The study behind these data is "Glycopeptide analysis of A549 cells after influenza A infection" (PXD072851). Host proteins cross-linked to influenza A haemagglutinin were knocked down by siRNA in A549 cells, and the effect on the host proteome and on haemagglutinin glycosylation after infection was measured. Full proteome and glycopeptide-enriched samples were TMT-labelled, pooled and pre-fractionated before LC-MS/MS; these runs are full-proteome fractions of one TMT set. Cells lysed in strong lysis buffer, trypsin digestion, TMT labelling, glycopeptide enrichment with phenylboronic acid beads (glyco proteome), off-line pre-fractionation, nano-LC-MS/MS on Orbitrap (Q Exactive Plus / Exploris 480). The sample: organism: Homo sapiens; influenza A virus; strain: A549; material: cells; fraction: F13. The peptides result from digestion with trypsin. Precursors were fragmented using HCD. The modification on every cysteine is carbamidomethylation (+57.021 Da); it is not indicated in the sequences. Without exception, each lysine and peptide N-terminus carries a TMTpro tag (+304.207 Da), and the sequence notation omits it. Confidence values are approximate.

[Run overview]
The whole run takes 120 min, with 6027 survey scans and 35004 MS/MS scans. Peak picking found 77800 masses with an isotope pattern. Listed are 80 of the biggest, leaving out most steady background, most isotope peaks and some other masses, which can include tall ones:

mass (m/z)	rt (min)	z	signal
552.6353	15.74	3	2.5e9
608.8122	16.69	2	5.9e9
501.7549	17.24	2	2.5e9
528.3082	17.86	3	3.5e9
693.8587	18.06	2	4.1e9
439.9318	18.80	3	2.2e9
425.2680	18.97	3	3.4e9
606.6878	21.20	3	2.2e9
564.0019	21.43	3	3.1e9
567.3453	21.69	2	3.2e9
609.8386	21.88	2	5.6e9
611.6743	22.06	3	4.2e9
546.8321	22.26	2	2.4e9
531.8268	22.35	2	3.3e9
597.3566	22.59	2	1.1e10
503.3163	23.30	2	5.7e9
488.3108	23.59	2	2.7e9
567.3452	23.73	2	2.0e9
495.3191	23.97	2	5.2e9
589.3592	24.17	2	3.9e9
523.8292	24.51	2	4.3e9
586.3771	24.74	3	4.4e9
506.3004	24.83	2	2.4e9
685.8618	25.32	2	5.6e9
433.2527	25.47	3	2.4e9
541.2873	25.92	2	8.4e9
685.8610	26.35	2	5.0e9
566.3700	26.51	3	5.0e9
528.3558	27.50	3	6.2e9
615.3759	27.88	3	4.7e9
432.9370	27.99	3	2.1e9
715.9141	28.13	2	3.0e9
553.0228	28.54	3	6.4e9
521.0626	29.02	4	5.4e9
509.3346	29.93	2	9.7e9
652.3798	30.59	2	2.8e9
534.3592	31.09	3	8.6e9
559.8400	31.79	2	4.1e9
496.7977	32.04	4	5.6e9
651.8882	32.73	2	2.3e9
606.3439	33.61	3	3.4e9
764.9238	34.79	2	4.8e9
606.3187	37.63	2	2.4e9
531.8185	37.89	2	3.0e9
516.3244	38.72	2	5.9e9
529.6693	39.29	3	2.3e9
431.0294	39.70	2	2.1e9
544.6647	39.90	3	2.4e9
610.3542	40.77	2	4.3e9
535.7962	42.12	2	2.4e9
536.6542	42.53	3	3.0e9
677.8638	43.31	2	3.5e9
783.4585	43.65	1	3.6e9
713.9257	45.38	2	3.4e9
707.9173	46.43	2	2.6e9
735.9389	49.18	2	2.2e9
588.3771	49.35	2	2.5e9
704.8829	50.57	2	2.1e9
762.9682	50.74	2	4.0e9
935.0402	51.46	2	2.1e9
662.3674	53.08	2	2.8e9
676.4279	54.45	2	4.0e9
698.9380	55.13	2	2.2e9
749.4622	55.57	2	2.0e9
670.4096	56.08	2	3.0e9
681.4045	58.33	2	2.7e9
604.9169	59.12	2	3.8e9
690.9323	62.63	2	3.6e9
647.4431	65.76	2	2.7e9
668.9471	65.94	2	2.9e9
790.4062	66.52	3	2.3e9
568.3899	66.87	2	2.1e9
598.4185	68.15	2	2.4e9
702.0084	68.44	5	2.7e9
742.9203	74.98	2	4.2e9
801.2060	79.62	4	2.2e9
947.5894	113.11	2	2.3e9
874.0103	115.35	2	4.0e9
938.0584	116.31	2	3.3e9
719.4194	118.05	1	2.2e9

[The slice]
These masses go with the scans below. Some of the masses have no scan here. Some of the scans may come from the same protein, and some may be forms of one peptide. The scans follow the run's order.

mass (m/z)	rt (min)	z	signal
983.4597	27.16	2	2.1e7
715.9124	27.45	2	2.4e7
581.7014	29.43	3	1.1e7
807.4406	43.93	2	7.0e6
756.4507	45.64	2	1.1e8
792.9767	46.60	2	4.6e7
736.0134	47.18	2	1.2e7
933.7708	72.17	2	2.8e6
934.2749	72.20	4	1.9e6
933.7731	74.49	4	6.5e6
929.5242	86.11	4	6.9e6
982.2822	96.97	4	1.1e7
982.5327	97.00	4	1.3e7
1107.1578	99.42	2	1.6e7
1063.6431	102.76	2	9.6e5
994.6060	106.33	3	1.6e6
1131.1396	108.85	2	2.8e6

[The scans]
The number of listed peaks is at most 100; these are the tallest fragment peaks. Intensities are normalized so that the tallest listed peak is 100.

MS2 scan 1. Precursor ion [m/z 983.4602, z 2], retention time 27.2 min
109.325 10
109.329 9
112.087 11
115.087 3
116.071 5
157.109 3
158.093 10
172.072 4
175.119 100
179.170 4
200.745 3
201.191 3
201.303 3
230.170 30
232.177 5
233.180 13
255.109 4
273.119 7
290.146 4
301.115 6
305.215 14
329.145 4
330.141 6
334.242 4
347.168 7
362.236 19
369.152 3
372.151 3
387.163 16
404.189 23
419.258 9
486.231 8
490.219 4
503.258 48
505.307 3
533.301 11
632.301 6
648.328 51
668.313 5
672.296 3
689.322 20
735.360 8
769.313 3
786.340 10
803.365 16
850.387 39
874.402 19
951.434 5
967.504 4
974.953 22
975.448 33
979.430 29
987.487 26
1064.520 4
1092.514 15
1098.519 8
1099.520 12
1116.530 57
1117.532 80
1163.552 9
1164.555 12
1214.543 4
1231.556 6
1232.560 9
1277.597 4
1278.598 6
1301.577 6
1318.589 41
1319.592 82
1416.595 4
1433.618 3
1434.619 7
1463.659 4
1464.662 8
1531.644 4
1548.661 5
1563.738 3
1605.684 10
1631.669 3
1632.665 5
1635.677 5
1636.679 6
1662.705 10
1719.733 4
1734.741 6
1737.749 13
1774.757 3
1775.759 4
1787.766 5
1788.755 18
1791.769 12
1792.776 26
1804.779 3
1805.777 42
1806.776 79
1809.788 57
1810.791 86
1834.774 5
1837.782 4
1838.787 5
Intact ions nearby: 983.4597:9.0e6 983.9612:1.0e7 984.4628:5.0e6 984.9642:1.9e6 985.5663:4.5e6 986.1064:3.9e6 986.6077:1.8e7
Sequences that fit:
1. GGNDSDELANGEVGGDR (confidence 99%)
Ions assigned:
112.09  immonium R-NH3
157.11  y1-H2O
158.09  y1-NH3
172.07  GN internal
175.12  y1
273.12  y2-NH3
290.15  y2
301.12  NGE internal
305.22  cleaved tag
329.15  VGGD internal
330.14  y3-NH3
334.24  a1
347.17  y3
362.24  b1
372.15  ANGE internal
387.16  y4-NH3
404.19  y4
419.26  b2
486.23  y5-NH3
503.26  y5
505.31  a3
533.30  b3
632.30  y6
648.33  b4
672.30  y7-NH3
689.32  y7
735.36  b5
786.34  y8-NH3
803.37  y8
850.39  b6
874.40  y9
951.43  a7
974.95  prec-NH3++
975.45  prec-NH3++ isotope
979.43  b7
987.49  y10
1064.52  a8
1092.51  b8
1098.52  y11-H2O
1116.53  y11
1163.55  b9
1164.56  b9 isotope
1231.56  y12
1277.60  b10
1318.59  y13
1416.60  y14-NH3
1433.62  y14
1463.66  b12
1774.76  b16-NH3
1775.76  b16-NH3 isotope

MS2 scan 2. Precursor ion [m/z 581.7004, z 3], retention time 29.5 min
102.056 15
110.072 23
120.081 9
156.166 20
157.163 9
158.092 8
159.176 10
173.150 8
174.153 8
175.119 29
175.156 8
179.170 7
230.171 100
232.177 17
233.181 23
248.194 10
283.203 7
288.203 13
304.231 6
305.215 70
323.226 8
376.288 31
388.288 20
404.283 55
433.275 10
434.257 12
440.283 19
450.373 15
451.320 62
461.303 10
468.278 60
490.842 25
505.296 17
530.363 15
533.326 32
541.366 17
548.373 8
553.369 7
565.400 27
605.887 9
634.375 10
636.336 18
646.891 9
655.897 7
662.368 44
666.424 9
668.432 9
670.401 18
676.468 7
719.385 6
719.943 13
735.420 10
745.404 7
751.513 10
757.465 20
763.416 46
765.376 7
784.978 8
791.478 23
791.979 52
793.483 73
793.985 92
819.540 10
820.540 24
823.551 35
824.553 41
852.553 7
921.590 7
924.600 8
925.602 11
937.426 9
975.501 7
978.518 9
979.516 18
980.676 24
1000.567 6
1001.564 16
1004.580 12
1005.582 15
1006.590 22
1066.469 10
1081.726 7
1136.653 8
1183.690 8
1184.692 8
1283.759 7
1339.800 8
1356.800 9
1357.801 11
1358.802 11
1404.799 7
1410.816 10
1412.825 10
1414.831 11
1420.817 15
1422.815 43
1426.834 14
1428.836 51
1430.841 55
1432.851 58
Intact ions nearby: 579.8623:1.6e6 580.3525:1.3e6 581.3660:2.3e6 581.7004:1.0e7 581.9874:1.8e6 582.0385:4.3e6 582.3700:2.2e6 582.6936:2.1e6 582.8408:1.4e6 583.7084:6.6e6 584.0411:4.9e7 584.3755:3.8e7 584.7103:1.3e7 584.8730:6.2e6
Sequences that fit:
1. VEETPKK (confidence 98%)
Ions assigned:
102.06  immonium E
305.22  cleaved tag
376.29  a1
404.28  b1
451.32  y1
490.84  y3++
533.33  b2
541.37  y4++
605.89  y5++
634.38  a3
646.89  b6++
662.37  b3
735.42  a4
745.40  b4-H2O
763.42  b4
980.68  y3
1081.73  y4
1339.80  y6

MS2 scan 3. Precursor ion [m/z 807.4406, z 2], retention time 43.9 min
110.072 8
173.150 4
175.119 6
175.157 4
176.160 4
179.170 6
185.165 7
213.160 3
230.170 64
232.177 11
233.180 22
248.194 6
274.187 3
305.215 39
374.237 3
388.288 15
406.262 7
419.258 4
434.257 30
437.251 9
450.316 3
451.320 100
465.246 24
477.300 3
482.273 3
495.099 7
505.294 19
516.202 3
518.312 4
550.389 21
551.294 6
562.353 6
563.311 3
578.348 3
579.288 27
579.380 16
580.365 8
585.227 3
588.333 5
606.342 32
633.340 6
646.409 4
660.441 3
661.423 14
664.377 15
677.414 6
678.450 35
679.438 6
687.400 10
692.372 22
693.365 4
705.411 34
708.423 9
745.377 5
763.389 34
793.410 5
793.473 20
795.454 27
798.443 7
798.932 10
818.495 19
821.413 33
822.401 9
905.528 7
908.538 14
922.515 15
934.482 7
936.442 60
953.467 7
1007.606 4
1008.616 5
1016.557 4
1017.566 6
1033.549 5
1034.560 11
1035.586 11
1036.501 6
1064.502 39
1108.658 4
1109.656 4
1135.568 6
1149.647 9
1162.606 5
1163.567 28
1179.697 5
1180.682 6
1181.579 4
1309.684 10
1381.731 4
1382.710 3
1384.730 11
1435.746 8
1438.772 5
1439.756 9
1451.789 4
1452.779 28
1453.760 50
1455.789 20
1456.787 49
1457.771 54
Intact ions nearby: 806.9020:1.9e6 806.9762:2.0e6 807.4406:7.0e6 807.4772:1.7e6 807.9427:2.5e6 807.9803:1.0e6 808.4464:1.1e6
Sequences that fit:
1. CNLEDQVK (confidence 90%)
Ions assigned:
305.22  cleaved tag
437.25  a1
451.32  y1
465.25  b1
550.39  y2
551.29  a2
579.29  b2
660.44  y3-H2O
661.42  y3-NH3
664.38  a3
678.45  y3
692.37  b3
793.47  y4
798.44  prec-H2O++
798.93  prec-NH3++
821.41  b4
922.52  y5
936.44  b5
1036.50  a6
1064.50  b6
1135.57  a7
1149.65  y7
1163.57  b7
Probably co-isolated: EATVISEQK, 2+, precursor 806.98. Ions: b2 505.29, y2 579.38, b3 606.34, b4 705.41, y3 708.42, y4 795.45, b5 818.50, b6 905.53, y5 908.54, y6 1007.61, y7 1108.66, y8 1179.70

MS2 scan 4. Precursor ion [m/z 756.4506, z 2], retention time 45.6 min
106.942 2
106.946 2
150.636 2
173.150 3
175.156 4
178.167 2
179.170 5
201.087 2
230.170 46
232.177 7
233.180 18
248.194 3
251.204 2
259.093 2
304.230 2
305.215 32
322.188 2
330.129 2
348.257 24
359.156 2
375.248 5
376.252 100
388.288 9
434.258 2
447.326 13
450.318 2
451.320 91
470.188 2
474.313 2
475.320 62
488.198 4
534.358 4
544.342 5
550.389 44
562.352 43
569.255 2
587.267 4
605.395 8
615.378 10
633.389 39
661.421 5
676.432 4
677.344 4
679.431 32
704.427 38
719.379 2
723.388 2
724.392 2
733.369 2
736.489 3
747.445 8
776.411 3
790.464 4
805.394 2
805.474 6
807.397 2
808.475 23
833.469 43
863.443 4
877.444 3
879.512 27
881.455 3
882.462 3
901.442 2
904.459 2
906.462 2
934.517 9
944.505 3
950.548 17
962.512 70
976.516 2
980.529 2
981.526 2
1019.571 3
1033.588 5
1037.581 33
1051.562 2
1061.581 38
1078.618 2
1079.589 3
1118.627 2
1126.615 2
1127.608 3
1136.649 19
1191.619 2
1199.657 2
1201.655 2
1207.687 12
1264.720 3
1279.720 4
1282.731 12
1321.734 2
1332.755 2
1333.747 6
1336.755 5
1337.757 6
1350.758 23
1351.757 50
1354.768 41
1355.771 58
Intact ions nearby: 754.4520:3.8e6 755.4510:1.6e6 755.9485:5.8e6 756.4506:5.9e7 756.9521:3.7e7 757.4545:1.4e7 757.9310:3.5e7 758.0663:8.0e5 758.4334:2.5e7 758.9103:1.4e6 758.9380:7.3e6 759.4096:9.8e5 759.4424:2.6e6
Sequences that fit:
1. AVSAAEEVK (confidence 99%)
Ions assigned:
201.09  AE internal
259.09  EE internal
305.22  cleaved tag
330.13  AEE internal
348.26  a1
359.16  SAAE internal
376.25  b1
447.33  a2
451.32  y1
475.32  b2
534.36  a3
544.34  b3-H2O
550.39  y2
562.35  b3
605.40  a4
615.38  b4-H2O
633.39  b4
661.42  y3-H2O
676.43  a5
679.43  y3
704.43  b5
747.45  prec-H2O++
790.46  y4-H2O
805.47  a6
808.48  y4
833.47  b6
879.51  y5
934.52  a7
944.51  b7-H2O
950.55  y6
962.51  b7
1019.57  y7-H2O
1033.59  a8
1037.58  y7
1061.58  b8
1136.65  y8

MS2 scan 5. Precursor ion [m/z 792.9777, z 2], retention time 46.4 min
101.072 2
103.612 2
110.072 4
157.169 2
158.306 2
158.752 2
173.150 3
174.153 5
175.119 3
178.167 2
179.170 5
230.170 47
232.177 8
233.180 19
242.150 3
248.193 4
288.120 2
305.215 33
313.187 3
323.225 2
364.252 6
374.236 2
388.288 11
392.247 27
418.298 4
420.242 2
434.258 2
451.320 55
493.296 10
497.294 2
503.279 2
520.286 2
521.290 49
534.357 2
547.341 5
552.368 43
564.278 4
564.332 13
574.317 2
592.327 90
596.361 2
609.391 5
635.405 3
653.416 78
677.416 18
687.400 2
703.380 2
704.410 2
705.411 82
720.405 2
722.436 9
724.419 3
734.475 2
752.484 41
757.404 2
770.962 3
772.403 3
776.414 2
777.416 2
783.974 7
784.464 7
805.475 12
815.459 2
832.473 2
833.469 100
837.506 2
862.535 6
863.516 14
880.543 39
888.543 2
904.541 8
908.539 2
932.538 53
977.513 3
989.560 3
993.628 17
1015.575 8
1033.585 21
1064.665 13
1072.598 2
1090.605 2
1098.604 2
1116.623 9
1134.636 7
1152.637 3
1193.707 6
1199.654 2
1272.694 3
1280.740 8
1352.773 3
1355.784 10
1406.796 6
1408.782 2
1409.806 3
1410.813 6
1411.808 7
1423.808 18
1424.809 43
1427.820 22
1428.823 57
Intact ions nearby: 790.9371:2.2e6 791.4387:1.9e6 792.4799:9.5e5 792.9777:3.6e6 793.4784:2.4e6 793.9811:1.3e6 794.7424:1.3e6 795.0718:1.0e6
Sequences that fit:
1. SEAIQVTTK (confidence 99%)
Ions assigned:
101.07  immonium Q
242.15  IQ internal
305.22  cleaved tag
313.19  AIQ internal
364.25  a1
392.25  b1
451.32  y1
493.30  a2
503.28  b2-H2O
521.29  b2
534.36  y2-H2O
552.37  y2
564.33  a3
574.32  b3-H2O
592.33  b3
635.41  y3-H2O
653.42  y3
677.42  a4
687.40  b4-H2O
705.41  b4
734.48  y4-H2O
752.48  y4
783.97  prec-H2O++
784.46  prec-NH3++
805.48  a5
815.46  b5-H2O
833.47  b5
862.54  y5-H2O
863.52  y5-NH3
880.54  y5
904.54  a6
932.54  b6
993.63  y6
1015.58  b7-H2O
1033.59  b7
1064.67  y7
1116.62  b8-H2O
1134.64  b8
1193.71  y8

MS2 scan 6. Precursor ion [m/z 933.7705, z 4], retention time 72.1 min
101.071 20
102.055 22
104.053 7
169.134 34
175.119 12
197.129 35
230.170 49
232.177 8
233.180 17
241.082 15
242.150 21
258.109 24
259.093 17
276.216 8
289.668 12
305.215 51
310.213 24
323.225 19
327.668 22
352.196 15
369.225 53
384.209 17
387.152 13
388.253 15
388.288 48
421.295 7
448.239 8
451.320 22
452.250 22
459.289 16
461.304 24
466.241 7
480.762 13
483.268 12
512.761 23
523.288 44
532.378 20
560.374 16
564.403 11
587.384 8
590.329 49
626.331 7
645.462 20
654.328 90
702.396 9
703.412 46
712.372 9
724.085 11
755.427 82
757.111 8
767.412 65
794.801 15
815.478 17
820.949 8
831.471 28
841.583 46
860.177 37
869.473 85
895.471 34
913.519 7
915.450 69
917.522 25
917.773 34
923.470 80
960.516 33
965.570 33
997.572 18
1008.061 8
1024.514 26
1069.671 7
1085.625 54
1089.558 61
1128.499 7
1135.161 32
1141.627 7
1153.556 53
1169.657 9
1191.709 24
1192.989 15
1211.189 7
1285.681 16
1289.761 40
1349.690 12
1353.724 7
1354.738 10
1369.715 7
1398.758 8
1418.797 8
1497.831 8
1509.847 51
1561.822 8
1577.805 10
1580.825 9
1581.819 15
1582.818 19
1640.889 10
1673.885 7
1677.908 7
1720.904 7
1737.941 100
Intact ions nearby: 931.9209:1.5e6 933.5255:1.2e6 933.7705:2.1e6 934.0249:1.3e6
Sequences that fit:
1. M(ox)AMLQEEPVIVKPMPGKPNTQNPPR via the M+1 peak (confidence 99%)
Ions assigned:
101.07  immonium Q
102.06  immonium E
104.05  immonium M
169.13  PV-CO internal
175.12  y1
197.13  PV internal
241.08  EE-H2O internal
242.15  LQ internal
258.11  QE internal
259.09  EE internal
305.22  cleaved tag
310.21  PVI internal
352.20  y3-NH3
369.23  y3
387.15  QEE internal
452.25  b1
459.29  b2-CH4SO
466.24  y4-NH3
483.27  y4
523.29  b2
532.38  VK internal
587.38  PGK internal
590.33  b3-CH4SO
626.33  a3
645.46  IVK internal
654.33  b3
703.41  b4-CH4SO
712.37  y6
724.09  y14+++
755.43  y11++
757.11  y15+++
767.41  b4
794.80  y16+++
815.48  PMPGK internal
820.95  y12++
831.47  b5-CH4SO
841.58  PVIVK internal
860.18  y18+++
869.47  y13++
895.47  b5
917.52  prec-CH4SO++++
917.77  prec-CH4SO++++ isotope
923.47  y8
960.52  b6-CH4SO
997.57  b12++
1024.51  b6
1085.63  y14++
1089.56  b7-CH4SO
1135.16  y15++
1153.56  b7
1191.71  y16++
1285.68  b9-CH4SO
1289.76  y18++
1349.69  b9
1398.76  b10-CH4SO
1418.80  y20++
1497.83  b11-CH4SO
1509.85  y11
1561.82  b11
1640.89  y12
1720.90  y13-NH3
1737.94  y13

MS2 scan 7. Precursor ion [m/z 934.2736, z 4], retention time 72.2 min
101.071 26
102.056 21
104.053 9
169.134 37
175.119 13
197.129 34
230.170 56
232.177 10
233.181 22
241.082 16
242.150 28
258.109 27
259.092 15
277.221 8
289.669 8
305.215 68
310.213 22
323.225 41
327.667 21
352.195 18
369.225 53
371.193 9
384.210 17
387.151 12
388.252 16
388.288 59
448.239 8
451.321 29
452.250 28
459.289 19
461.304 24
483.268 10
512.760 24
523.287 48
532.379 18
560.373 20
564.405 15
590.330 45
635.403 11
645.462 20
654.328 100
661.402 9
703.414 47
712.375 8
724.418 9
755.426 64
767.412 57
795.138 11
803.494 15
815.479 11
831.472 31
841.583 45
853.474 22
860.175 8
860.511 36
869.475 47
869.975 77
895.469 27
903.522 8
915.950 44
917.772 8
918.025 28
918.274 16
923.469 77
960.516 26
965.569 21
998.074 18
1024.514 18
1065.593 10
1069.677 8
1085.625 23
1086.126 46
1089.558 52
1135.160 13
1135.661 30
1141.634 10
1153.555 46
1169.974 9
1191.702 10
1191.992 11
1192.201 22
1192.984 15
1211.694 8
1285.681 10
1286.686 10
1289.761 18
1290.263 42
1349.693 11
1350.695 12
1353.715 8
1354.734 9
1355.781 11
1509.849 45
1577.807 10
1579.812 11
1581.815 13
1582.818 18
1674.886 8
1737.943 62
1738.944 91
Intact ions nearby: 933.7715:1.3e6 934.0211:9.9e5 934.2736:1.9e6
Sequences that fit:
1. M(ox)AMLQEEPVIVKPMPGKPNTQNPPR via the M+3 peak (confidence 99%)
Ions assigned:
101.07  immonium Q
102.06  immonium E
104.05  immonium M
175.12  y1
305.22  cleaved tag
310.21  PVI internal
352.20  y3-NH3
369.23  y3
371.19  LQE internal
387.15  QEE internal
452.25  b1
459.29  b2-CH4SO
483.27  y4
523.29  b2
590.33  b3-CH4SO
645.46  IVK internal
654.33  b3
661.40  KPM internal
703.41  b4-CH4SO
712.38  y6
755.43  y11++
767.41  b4
815.48  PMPGK internal
831.47  b5-CH4SO
841.58  PVIVK internal
860.18  y18+++
860.51  y18+++ isotope
869.48  y13++
869.98  y13++ isotope
895.47  b5
923.47  y8
960.52  b6-CH4SO
1024.51  b6
1085.63  y14++
1086.13  y14++ isotope
1089.56  b7-CH4SO
1135.16  y15++
1135.66  y15++ isotope
1153.56  b7
1191.70  y16++
1192.20  y16++ isotope
1285.68  b9-CH4SO
1286.69  b9-CH4SO isotope
1289.76  y18++
1290.26  y18++ isotope
1355.78  y9
1509.85  y11
1737.94  y13
1738.94  y13 isotope

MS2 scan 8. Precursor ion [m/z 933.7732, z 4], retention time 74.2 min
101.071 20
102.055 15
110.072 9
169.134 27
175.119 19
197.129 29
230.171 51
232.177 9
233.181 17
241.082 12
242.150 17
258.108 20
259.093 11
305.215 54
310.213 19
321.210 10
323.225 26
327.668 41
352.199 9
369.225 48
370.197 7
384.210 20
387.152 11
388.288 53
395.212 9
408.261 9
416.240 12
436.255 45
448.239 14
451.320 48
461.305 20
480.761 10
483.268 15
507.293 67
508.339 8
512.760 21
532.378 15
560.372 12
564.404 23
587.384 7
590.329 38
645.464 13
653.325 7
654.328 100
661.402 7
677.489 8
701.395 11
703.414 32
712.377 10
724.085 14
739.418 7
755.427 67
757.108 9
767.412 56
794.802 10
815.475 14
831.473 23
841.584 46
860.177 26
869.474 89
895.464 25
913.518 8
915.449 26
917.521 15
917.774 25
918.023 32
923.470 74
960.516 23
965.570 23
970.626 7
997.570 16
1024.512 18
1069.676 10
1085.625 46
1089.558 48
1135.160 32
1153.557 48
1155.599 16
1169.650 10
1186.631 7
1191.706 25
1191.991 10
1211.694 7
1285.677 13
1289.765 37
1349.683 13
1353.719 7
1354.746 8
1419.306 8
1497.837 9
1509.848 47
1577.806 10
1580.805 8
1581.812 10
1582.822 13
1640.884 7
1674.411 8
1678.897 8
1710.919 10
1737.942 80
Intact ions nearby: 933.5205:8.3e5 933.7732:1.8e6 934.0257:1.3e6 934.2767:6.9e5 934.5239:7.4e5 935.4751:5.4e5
Sequences that fit:
1. MAM(ox)LQEEPVIVKPMPGKPNTQNPPR via the M+1 peak (confidence 99%)
Ions assigned:
101.07  immonium Q
102.06  immonium E
169.13  PV-CO internal
175.12  y1
197.13  PV internal
241.08  EE-H2O internal
242.15  LQ internal
258.11  QE internal
259.09  EE internal
305.22  cleaved tag
310.21  PVI internal
352.20  y3-NH3
369.23  y3
387.15  QEE internal
408.26  a1
436.26  b1
483.27  y4
507.29  b2
532.38  VK internal
587.38  PGK internal
590.33  b3-CH4SO
645.46  IVK internal
654.33  b3
661.40  KPM internal
703.41  b4-CH4SO
712.38  y6
724.09  y14+++
739.42  a4
755.43  y11++
757.11  y15+++
767.41  b4
794.80  y16+++
815.48  PMPGK internal
831.47  b5-CH4SO
841.58  PVIVK internal
860.18  y18+++
869.47  y13++
895.46  b5
917.52  prec-CH4SO++++
917.77  prec-CH4SO++++ isotope
918.02  prec-CH4SO++++ 2nd isotope
923.47  y8
960.52  b6-CH4SO
997.57  b12++
1024.51  b6
1085.63  y14++
1089.56  b7-CH4SO
1135.16  y15++
1153.56  b7
1191.71  y16++
1285.68  b9-CH4SO
1289.77  y18++
1349.68  b9
1497.84  b11-CH4SO
1509.85  y11
1640.88  y12
1737.94  y13

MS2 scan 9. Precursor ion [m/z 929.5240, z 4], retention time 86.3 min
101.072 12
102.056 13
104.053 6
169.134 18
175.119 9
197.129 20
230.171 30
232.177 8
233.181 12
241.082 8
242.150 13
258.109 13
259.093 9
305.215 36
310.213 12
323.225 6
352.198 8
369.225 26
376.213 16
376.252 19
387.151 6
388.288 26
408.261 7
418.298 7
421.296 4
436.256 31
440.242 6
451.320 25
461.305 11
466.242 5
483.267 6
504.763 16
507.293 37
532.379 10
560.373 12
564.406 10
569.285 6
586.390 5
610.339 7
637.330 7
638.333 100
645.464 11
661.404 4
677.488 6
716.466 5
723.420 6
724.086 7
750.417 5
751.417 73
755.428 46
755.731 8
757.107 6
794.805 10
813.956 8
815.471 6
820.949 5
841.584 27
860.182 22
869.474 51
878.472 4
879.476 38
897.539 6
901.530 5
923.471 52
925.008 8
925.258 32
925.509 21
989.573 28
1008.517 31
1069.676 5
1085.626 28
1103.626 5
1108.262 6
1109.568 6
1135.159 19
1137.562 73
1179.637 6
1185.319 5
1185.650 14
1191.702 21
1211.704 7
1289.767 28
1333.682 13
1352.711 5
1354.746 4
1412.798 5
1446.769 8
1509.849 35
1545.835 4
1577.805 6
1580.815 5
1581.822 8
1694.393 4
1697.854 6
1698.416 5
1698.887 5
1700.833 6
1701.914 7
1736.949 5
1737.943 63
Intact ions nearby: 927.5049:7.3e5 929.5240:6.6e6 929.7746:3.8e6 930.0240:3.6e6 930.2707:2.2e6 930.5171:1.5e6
Sequences that fit:
1. MAMLQEEPVIVKPMPGKPNTQNPPR (confidence 99%)
Ions assigned:
101.07  immonium Q
102.06  immonium E
104.05  immonium M
169.13  PV-CO internal
175.12  y1
197.13  PV internal
241.08  EE-H2O internal
242.15  LQ internal
258.11  QE internal
259.09  EE internal
305.22  cleaved tag
310.21  PVI internal
352.20  y3-NH3
369.23  y3
387.15  QEE internal
408.26  a1
436.26  b1
466.24  y4-NH3
483.27  y4
507.29  b2
532.38  VK internal
610.34  a3
638.33  b3
645.46  IVK internal
661.40  KPM internal
723.42  a4
724.09  y14+++
751.42  b4
755.43  y11++
757.11  y15+++
794.81  y16+++
820.95  y12++
841.58  PVIVK internal
860.18  y18+++
869.47  y13++
879.48  b5
923.47  y8
925.26  prec-NH3++++
925.51  prec-NH3++++ isotope
989.57  b12++
1008.52  b6
1085.63  y14++
1103.63  b14++
1109.57  a7
1135.16  y15++
1137.56  b7
1191.70  y16++
1289.77  y18++
1333.68  b9
1412.80  y10
1446.77  b10
1509.85  y11
1545.84  b11
1737.94  y13

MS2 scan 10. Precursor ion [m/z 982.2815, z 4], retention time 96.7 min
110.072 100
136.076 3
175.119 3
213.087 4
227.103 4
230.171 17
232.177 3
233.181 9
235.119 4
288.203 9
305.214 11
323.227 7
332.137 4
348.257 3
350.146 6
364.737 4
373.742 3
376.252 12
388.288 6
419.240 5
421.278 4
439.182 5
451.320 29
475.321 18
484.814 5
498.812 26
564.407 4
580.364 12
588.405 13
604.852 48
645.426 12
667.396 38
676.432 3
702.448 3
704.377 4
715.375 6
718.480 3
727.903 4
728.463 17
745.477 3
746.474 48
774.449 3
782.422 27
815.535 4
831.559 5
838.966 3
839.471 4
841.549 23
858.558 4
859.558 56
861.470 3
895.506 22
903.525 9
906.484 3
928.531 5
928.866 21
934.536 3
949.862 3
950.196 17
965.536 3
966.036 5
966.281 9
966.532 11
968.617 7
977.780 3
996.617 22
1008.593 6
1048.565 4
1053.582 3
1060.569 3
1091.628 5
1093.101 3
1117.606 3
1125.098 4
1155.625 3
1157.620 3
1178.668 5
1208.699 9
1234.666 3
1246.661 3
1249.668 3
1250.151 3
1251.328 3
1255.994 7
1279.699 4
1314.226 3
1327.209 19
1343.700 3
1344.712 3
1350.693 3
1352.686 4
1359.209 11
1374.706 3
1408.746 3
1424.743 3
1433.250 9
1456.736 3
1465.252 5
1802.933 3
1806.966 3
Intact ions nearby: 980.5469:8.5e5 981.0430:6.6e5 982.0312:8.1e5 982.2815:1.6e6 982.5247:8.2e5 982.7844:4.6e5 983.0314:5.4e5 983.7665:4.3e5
Sequences that fit:
1. AVLGTIHPDPEIEESKQETSM(ox)ILDSEK via the M+1 peak (confidence 99%)
Ions assigned:
110.07  immonium H
213.09  PD internal
227.10  PE internal
235.12  HP internal
305.21  cleaved tag
348.26  a1
350.15  HPD internal
376.25  b1
439.18  PDPE internal
451.32  y1
475.32  b2
498.81  b7++
580.36  y2
588.41  b3
604.85  b9++
645.43  b4
667.40  y3
718.48  a5
728.46  b5-H2O
746.47  b5
774.45  b12++
782.42  y4
831.56  a6
838.97  b13++
839.47  b13++ isotope
841.55  b6-H2O
859.56  b6
861.47  b18+++
895.51  y5
966.04  prec-CH4SO++++
966.28  prec-CH4SO++++ isotope
966.53  prec-CH4SO++++ 2nd isotope
968.62  a7
977.78  prec-NH3++++
996.62  b7
1008.59  y6
1048.57  b23+++
1060.57  y13++
1091.63  y7-CH4SO
1093.10  y14-CH4SO++
1125.10  y14++
1155.63  y7
1178.67  y8-CH4SO
1208.70  b9
1327.21  y18-CH4SO++
1343.70  y9
1344.71  y9 isotope
1350.69  y18-NH3++
1359.21  y18++
1408.75  y10-CH4SO
1433.25  y20-CH4SO++
1456.74  y20-NH3++
1465.25  y20++

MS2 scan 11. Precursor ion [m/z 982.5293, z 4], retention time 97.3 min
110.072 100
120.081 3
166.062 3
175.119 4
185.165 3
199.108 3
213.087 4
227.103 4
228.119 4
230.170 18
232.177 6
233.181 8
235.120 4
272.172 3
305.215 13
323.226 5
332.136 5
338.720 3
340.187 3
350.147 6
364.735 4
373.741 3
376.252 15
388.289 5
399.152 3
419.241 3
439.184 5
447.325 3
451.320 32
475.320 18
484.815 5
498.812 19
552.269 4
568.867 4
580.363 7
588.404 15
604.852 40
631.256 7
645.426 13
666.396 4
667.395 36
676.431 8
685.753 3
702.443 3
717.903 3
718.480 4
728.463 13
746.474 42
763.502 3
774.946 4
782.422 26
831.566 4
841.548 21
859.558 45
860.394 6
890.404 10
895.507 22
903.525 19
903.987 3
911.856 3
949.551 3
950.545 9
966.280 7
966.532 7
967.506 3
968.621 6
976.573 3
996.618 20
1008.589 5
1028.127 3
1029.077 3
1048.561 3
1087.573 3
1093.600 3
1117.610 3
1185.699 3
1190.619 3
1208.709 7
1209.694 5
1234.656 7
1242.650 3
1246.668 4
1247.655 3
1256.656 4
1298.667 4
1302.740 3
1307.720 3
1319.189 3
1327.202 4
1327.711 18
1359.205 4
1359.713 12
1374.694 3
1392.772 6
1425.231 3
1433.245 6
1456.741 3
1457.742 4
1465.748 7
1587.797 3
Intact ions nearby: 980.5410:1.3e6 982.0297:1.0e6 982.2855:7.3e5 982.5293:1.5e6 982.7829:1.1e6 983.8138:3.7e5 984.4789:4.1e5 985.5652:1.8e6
Sequences that fit:
1. AVLGTIHPDPEIEESKQETSM(ox)ILDSEK via the M+2 peak (confidence 60%)
2. AVLGTIHPDPEIEESKQ(deam)ETSM(ox)ILDSEK via the M+1 peak (confidence 40%)
The 1 Da shift has two readings: isotope or deamidation.
Ions assigned, taking the likeliest candidate:
110.07  immonium H
199.11  PE-CO internal
213.09  PD internal
227.10  PE internal
235.12  HP internal
305.22  cleaved tag
340.19  PEI internal
350.15  HPD internal
376.25  b1
439.18  PDPE internal
447.33  a2
451.32  y1
475.32  b2
498.81  b7++
552.27  PDPEI internal
580.36  y2
588.40  b3
604.85  b9++
645.43  b4
667.40  y3
717.90  b11++
718.48  a5
728.46  b5-H2O
746.47  b5
782.42  y4
831.57  a6
841.55  b6-H2O
859.56  b6
895.51  y5
968.62  a7
996.62  b7
1008.59  y6
1048.56  b23+++
1242.65  y8
1327.20  y18-CH4SO++
1327.71  y18-CH4SO++ isotope
1359.21  y18++
1359.71  y18++ isotope
1456.74  y20-NH3++

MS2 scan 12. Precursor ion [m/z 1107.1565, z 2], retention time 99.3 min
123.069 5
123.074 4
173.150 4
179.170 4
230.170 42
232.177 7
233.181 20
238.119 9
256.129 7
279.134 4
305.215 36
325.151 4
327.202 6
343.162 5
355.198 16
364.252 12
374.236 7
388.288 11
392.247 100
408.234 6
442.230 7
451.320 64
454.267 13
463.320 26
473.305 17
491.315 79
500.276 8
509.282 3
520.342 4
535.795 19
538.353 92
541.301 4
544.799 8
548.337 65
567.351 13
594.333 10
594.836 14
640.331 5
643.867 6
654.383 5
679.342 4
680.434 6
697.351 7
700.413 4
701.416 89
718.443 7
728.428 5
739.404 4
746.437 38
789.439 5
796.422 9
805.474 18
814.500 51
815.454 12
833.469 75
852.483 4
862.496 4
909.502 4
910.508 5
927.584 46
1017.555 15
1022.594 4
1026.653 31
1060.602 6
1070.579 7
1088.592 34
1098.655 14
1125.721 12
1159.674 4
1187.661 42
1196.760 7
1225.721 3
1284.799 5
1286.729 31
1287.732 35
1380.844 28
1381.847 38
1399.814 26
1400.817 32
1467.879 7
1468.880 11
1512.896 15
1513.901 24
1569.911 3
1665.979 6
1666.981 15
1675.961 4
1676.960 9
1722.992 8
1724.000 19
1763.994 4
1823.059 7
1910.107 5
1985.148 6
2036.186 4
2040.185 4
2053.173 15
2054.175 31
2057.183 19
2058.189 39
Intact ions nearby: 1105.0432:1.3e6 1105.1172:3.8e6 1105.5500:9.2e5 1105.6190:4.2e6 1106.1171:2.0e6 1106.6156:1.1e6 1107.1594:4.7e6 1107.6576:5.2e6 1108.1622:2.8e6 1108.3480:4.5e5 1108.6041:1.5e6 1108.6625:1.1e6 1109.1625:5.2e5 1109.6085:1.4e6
Sequences that fit:
1. SVGPTSPSAVVLLYSK (confidence 99%)
Ions assigned:
238.12  GPT-H2O internal
256.13  GPT internal
305.22  cleaved tag
343.16  GPTS internal
355.20  VGPT internal
364.25  a1
392.25  b1
451.32  y1
454.27  PSAVV internal
463.32  a2
473.31  b2-H2O
491.32  b2
520.34  a3
538.35  y2
548.34  b3
567.35  PSAVVL internal
701.42  y3
718.44  a5
728.43  b5-H2O
746.44  b5
805.47  a6
814.50  y4
815.45  b6-H2O
833.47  b6
927.58  y5
1017.56  b8
1026.65  y6
1060.60  a9
1070.58  b9-H2O
1088.59  b9
1125.72  y7
1187.66  b10
1196.76  y8
1286.73  b11
1287.73  b11 isotope
1380.84  y10
1381.85  y10 isotope
1399.81  b12
1400.82  b12 isotope
1467.88  y11
1468.88  y11 isotope
1512.90  b13
1513.90  b13 isotope
1665.98  y13
1675.96  b14
1722.99  y14

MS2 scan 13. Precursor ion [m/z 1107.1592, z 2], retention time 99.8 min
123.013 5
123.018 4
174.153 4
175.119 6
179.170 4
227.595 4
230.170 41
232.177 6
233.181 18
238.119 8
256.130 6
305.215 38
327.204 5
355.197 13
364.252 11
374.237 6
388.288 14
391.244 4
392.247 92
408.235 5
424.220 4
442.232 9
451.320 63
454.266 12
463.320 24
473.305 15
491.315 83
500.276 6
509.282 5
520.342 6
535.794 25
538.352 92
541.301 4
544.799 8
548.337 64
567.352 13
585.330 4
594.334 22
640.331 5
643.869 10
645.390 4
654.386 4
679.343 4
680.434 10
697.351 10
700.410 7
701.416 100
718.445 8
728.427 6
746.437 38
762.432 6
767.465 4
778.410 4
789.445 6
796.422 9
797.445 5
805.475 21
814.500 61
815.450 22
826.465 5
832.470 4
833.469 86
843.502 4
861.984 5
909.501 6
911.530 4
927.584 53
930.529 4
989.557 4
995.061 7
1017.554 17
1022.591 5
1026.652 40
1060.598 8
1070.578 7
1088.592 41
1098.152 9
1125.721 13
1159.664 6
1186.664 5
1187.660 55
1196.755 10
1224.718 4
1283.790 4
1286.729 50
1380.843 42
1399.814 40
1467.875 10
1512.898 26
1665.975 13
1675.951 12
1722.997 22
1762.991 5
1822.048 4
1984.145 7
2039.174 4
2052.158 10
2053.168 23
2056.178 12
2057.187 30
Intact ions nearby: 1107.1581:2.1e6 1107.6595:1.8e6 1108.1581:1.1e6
The same precursor as scan 12. The peaks in common include that scan's y5, y6, y7, y8, y10, y11, y13 and y14.
Sequences that fit:
1. SVGPTSPSAVVLLYSK (confidence 99%)
Ions assigned:
238.12  GPT-H2O internal
256.13  GPT internal
305.22  cleaved tag
355.20  VGPT internal
364.25  a1
392.25  b1
451.32  y1
454.27  PSAVV internal
463.32  a2
473.31  b2-H2O
491.32  b2
520.34  a3
538.35  y2
548.34  b3
567.35  PSAVVL internal
645.39  b4
701.42  y3
718.45  a5
728.43  b5-H2O
746.44  b5
805.48  a6
814.50  y4
833.47  b6
911.53  y15++
927.58  y5
930.53  b7
989.56  a8
1017.55  b8
1026.65  y6
1060.60  a9
1070.58  b9-H2O
1088.59  b9
1098.15  prec-H2O++
1125.72  y7
1159.66  a10
1187.66  b10
1196.76  y8
1283.79  y9
1286.73  b11
1380.84  y10
1399.81  b12
1467.88  y11
1512.90  b13
1665.98  y13
1675.95  b14
1723.00  y14
1762.99  b15

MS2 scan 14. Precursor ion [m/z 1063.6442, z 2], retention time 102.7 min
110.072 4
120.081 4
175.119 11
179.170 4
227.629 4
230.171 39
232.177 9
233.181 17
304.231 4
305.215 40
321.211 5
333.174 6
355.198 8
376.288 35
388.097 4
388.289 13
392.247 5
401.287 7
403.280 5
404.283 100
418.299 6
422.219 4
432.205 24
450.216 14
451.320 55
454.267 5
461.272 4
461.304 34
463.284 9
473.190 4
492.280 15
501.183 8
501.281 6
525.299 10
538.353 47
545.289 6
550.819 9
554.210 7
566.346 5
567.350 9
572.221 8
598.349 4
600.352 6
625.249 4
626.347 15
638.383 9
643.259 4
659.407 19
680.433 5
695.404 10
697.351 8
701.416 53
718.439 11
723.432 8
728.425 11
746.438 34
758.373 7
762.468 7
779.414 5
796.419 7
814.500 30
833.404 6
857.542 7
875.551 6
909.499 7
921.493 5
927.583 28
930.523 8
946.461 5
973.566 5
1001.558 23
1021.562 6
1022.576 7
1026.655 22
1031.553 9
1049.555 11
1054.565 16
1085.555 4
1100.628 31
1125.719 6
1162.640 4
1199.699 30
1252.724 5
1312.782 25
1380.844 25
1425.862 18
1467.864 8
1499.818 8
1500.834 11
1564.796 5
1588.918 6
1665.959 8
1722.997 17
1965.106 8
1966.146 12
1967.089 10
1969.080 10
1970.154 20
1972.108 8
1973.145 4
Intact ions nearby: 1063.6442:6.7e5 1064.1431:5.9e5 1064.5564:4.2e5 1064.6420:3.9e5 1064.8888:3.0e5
Relative to scan 12, the neutral mass is about 87.02 Da lighter. The peaks in common include that scan's y3, y4, y5, y6, y7, y10, y11 and y14. Shifted by that mass: that scan's b2 to 404.28 (b1 here), b3 to 461.30 (b2 here), b5 to 659.41 (b4 here), b6 to 746.44 (b5 here), b8 to 930.52 (b7 here).
Sequences that fit:
1. VGPTSPSAVVLLYSK (confidence 99%)
Ions assigned:
305.22  cleaved tag
355.20  PSAV internal
376.29  a1
404.28  b1
451.32  y1
454.27  PSAVV internal
461.30  b2
538.35  y2
567.35  PSAVVL internal
659.41  b4
701.42  y3
718.44  a5
728.43  b5-H2O
746.44  b5
814.50  y4
927.58  y5
930.52  b7
973.57  a8
1001.56  b8
1026.66  y6
1100.63  b9
1125.72  y7
1199.70  b10
1312.78  b11
1380.84  y10
1425.86  b12
1467.86  y11
1588.92  b13
1723.00  y14

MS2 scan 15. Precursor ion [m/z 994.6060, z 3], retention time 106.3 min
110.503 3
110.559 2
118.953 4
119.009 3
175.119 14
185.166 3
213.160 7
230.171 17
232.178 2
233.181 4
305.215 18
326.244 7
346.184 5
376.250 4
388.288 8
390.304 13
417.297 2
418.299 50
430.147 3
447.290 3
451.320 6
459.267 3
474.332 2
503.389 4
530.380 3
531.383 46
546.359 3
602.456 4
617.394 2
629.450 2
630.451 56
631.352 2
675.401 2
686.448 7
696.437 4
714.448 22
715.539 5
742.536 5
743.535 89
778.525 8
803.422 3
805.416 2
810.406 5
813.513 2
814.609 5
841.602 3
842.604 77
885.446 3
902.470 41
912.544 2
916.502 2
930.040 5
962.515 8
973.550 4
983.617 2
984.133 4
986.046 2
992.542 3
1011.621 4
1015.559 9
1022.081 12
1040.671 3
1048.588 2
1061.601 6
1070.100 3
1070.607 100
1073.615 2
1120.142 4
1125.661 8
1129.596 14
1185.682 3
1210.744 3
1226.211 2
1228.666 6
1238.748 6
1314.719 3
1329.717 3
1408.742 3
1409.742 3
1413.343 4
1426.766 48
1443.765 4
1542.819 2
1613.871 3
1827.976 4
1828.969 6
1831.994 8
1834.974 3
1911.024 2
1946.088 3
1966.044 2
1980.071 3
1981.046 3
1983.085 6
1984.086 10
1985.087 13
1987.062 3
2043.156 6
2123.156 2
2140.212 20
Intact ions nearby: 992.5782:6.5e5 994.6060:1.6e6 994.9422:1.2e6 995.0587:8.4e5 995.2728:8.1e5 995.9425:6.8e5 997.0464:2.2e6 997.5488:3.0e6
Sequences that fit:
1. LIVLVPPSKPTVNIPSSATIGNR (confidence 99%)
Ions assigned:
175.12  y1
185.17  IV-CO internal
213.16  IV internal
305.22  cleaved tag
326.24  IVL internal
346.18  y3
390.30  a1
418.30  b1
459.27  y4
503.39  a2
531.38  b2
602.46  a3
617.39  PSK internal
630.45  b3
631.35  y6
714.45  PPSK internal
715.54  a4
743.54  b4
778.53  b9++
805.42  y8
814.61  a5
842.60  b5
885.45  y9-NH3
902.47  y9
912.54  PPSKPT internal
930.04  y15++
973.55  y16++
984.13  b13++
1015.56  y10
1022.08  y17++
1040.67  b14++
1061.60  y18-H2O++
1070.61  y18++
1120.14  y19++
1129.60  y11
1226.21  y21++
1228.67  y12
1329.72  y13
1409.74  y14-NH3
1426.77  y14
1946.09  y16
2043.16  y17
2140.21  y18

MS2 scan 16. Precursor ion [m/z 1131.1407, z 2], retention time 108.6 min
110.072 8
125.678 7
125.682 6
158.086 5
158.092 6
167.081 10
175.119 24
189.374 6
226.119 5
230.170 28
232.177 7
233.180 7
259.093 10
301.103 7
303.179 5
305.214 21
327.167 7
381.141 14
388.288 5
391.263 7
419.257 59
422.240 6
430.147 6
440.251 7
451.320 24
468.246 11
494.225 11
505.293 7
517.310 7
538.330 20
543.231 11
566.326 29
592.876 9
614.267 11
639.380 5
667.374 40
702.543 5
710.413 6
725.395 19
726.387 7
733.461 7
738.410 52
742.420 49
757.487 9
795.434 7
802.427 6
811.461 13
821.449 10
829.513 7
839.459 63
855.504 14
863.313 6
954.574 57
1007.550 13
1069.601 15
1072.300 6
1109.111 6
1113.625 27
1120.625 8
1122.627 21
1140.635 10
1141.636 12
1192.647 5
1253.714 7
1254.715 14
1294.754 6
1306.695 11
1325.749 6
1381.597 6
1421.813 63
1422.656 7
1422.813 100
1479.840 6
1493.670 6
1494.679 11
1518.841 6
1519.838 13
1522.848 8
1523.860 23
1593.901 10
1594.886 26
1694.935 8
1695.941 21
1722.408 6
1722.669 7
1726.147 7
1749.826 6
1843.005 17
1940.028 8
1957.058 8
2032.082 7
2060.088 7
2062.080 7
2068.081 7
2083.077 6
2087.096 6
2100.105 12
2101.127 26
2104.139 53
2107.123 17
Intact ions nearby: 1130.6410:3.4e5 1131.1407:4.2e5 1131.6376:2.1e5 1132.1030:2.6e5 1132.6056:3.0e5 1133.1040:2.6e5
Sequences that fit:
1. NFTATPALADVLPQTLQR via the M+1 peak (confidence 99%)
Ions assigned:
158.09  y1-NH3
175.12  y1
226.12  PQ internal
303.18  y2
305.21  cleaved tag
327.17  PQT internal
391.26  a1
419.26  b1
440.25  LPQT internal
468.25  PALAD internal
517.31  y4
538.33  a2
566.33  b2
639.38  a3
667.37  b3
710.41  a4
725.40  y6-NH3
738.41  b4
742.42  y6
811.46  a5
821.45  b5-H2O
839.46  b5
855.50  y7
954.57  y8
1007.55  b7
1069.60  y9
1120.63  b8
1122.63  y10-H2O
1140.64  y10
1141.64  y10 isotope
1253.71  y11
1254.72  y11 isotope
1306.70  b10
1421.81  y13
1422.81  y13 isotope
1518.84  b12
1519.84  b12 isotope
1522.85  y14
1523.86  y14 isotope
1593.90  y15
1694.94  y16
1695.94  y16 isotope

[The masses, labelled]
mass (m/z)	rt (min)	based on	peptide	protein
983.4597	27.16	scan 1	GGNDSDELANGEVGGDR	MIA3
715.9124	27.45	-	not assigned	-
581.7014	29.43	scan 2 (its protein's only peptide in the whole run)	VEETPKK	CCNK (rests on one peptide)
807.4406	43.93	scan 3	CNLEDQVK	MIA3
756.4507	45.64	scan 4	AVSAAEEVK	MIA3
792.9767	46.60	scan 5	SEAIQVTTK	GNPAT
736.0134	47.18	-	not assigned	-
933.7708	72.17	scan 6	M(ox)AMLQEEPVIVKPMPGKPNTQNPPR via the M+1 peak	MIA3
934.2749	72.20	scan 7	M(ox)AMLQEEPVIVKPMPGKPNTQNPPR via the M+3 peak	MIA3
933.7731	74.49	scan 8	MAM(ox)LQEEPVIVKPMPGKPNTQNPPR via the M+1 peak	MIA3
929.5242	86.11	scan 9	MAMLQEEPVIVKPMPGKPNTQNPPR	MIA3
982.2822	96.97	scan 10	AVLGTIHPDPEIEESKQETSM(ox)ILDSEK via the M+1 peak	MIA3
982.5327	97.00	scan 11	AVLGTIHPDPEIEESKQETSM(ox)ILDSEK via the M+2 peak (uncertain)	MIA3
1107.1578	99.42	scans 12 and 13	SVGPTSPSAVVLLYSK	GNPAT
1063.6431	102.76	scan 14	VGPTSPSAVVLLYSK	GNPAT
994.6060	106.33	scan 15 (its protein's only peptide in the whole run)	LIVLVPPSKPTVNIPSSATIGNR	F11R (rests on one peptide)
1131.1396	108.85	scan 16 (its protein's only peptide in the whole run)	NFTATPALADVLPQTLQR via the M+1 peak	SMYD4 (rests on one peptide)

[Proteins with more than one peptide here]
- Scans 1, 3, 4, 6, 7, 8, 9, 10 and 11: 5 peptides of Transport and Golgi organization protein 1 homolog (MIA3, Q5JRA6). These scans cover residues 764-790, 1427-1443, 1486-1493, 1559-1567 and 1633-1657 of its 1907 residues.
- Scans 5, 12, 13 and 14: 3 peptides of Dihydroxyacetone phosphate acyltransferase (GNPAT, O15228). These scans cover residues 12-27 and 546-554 of its 680 residues.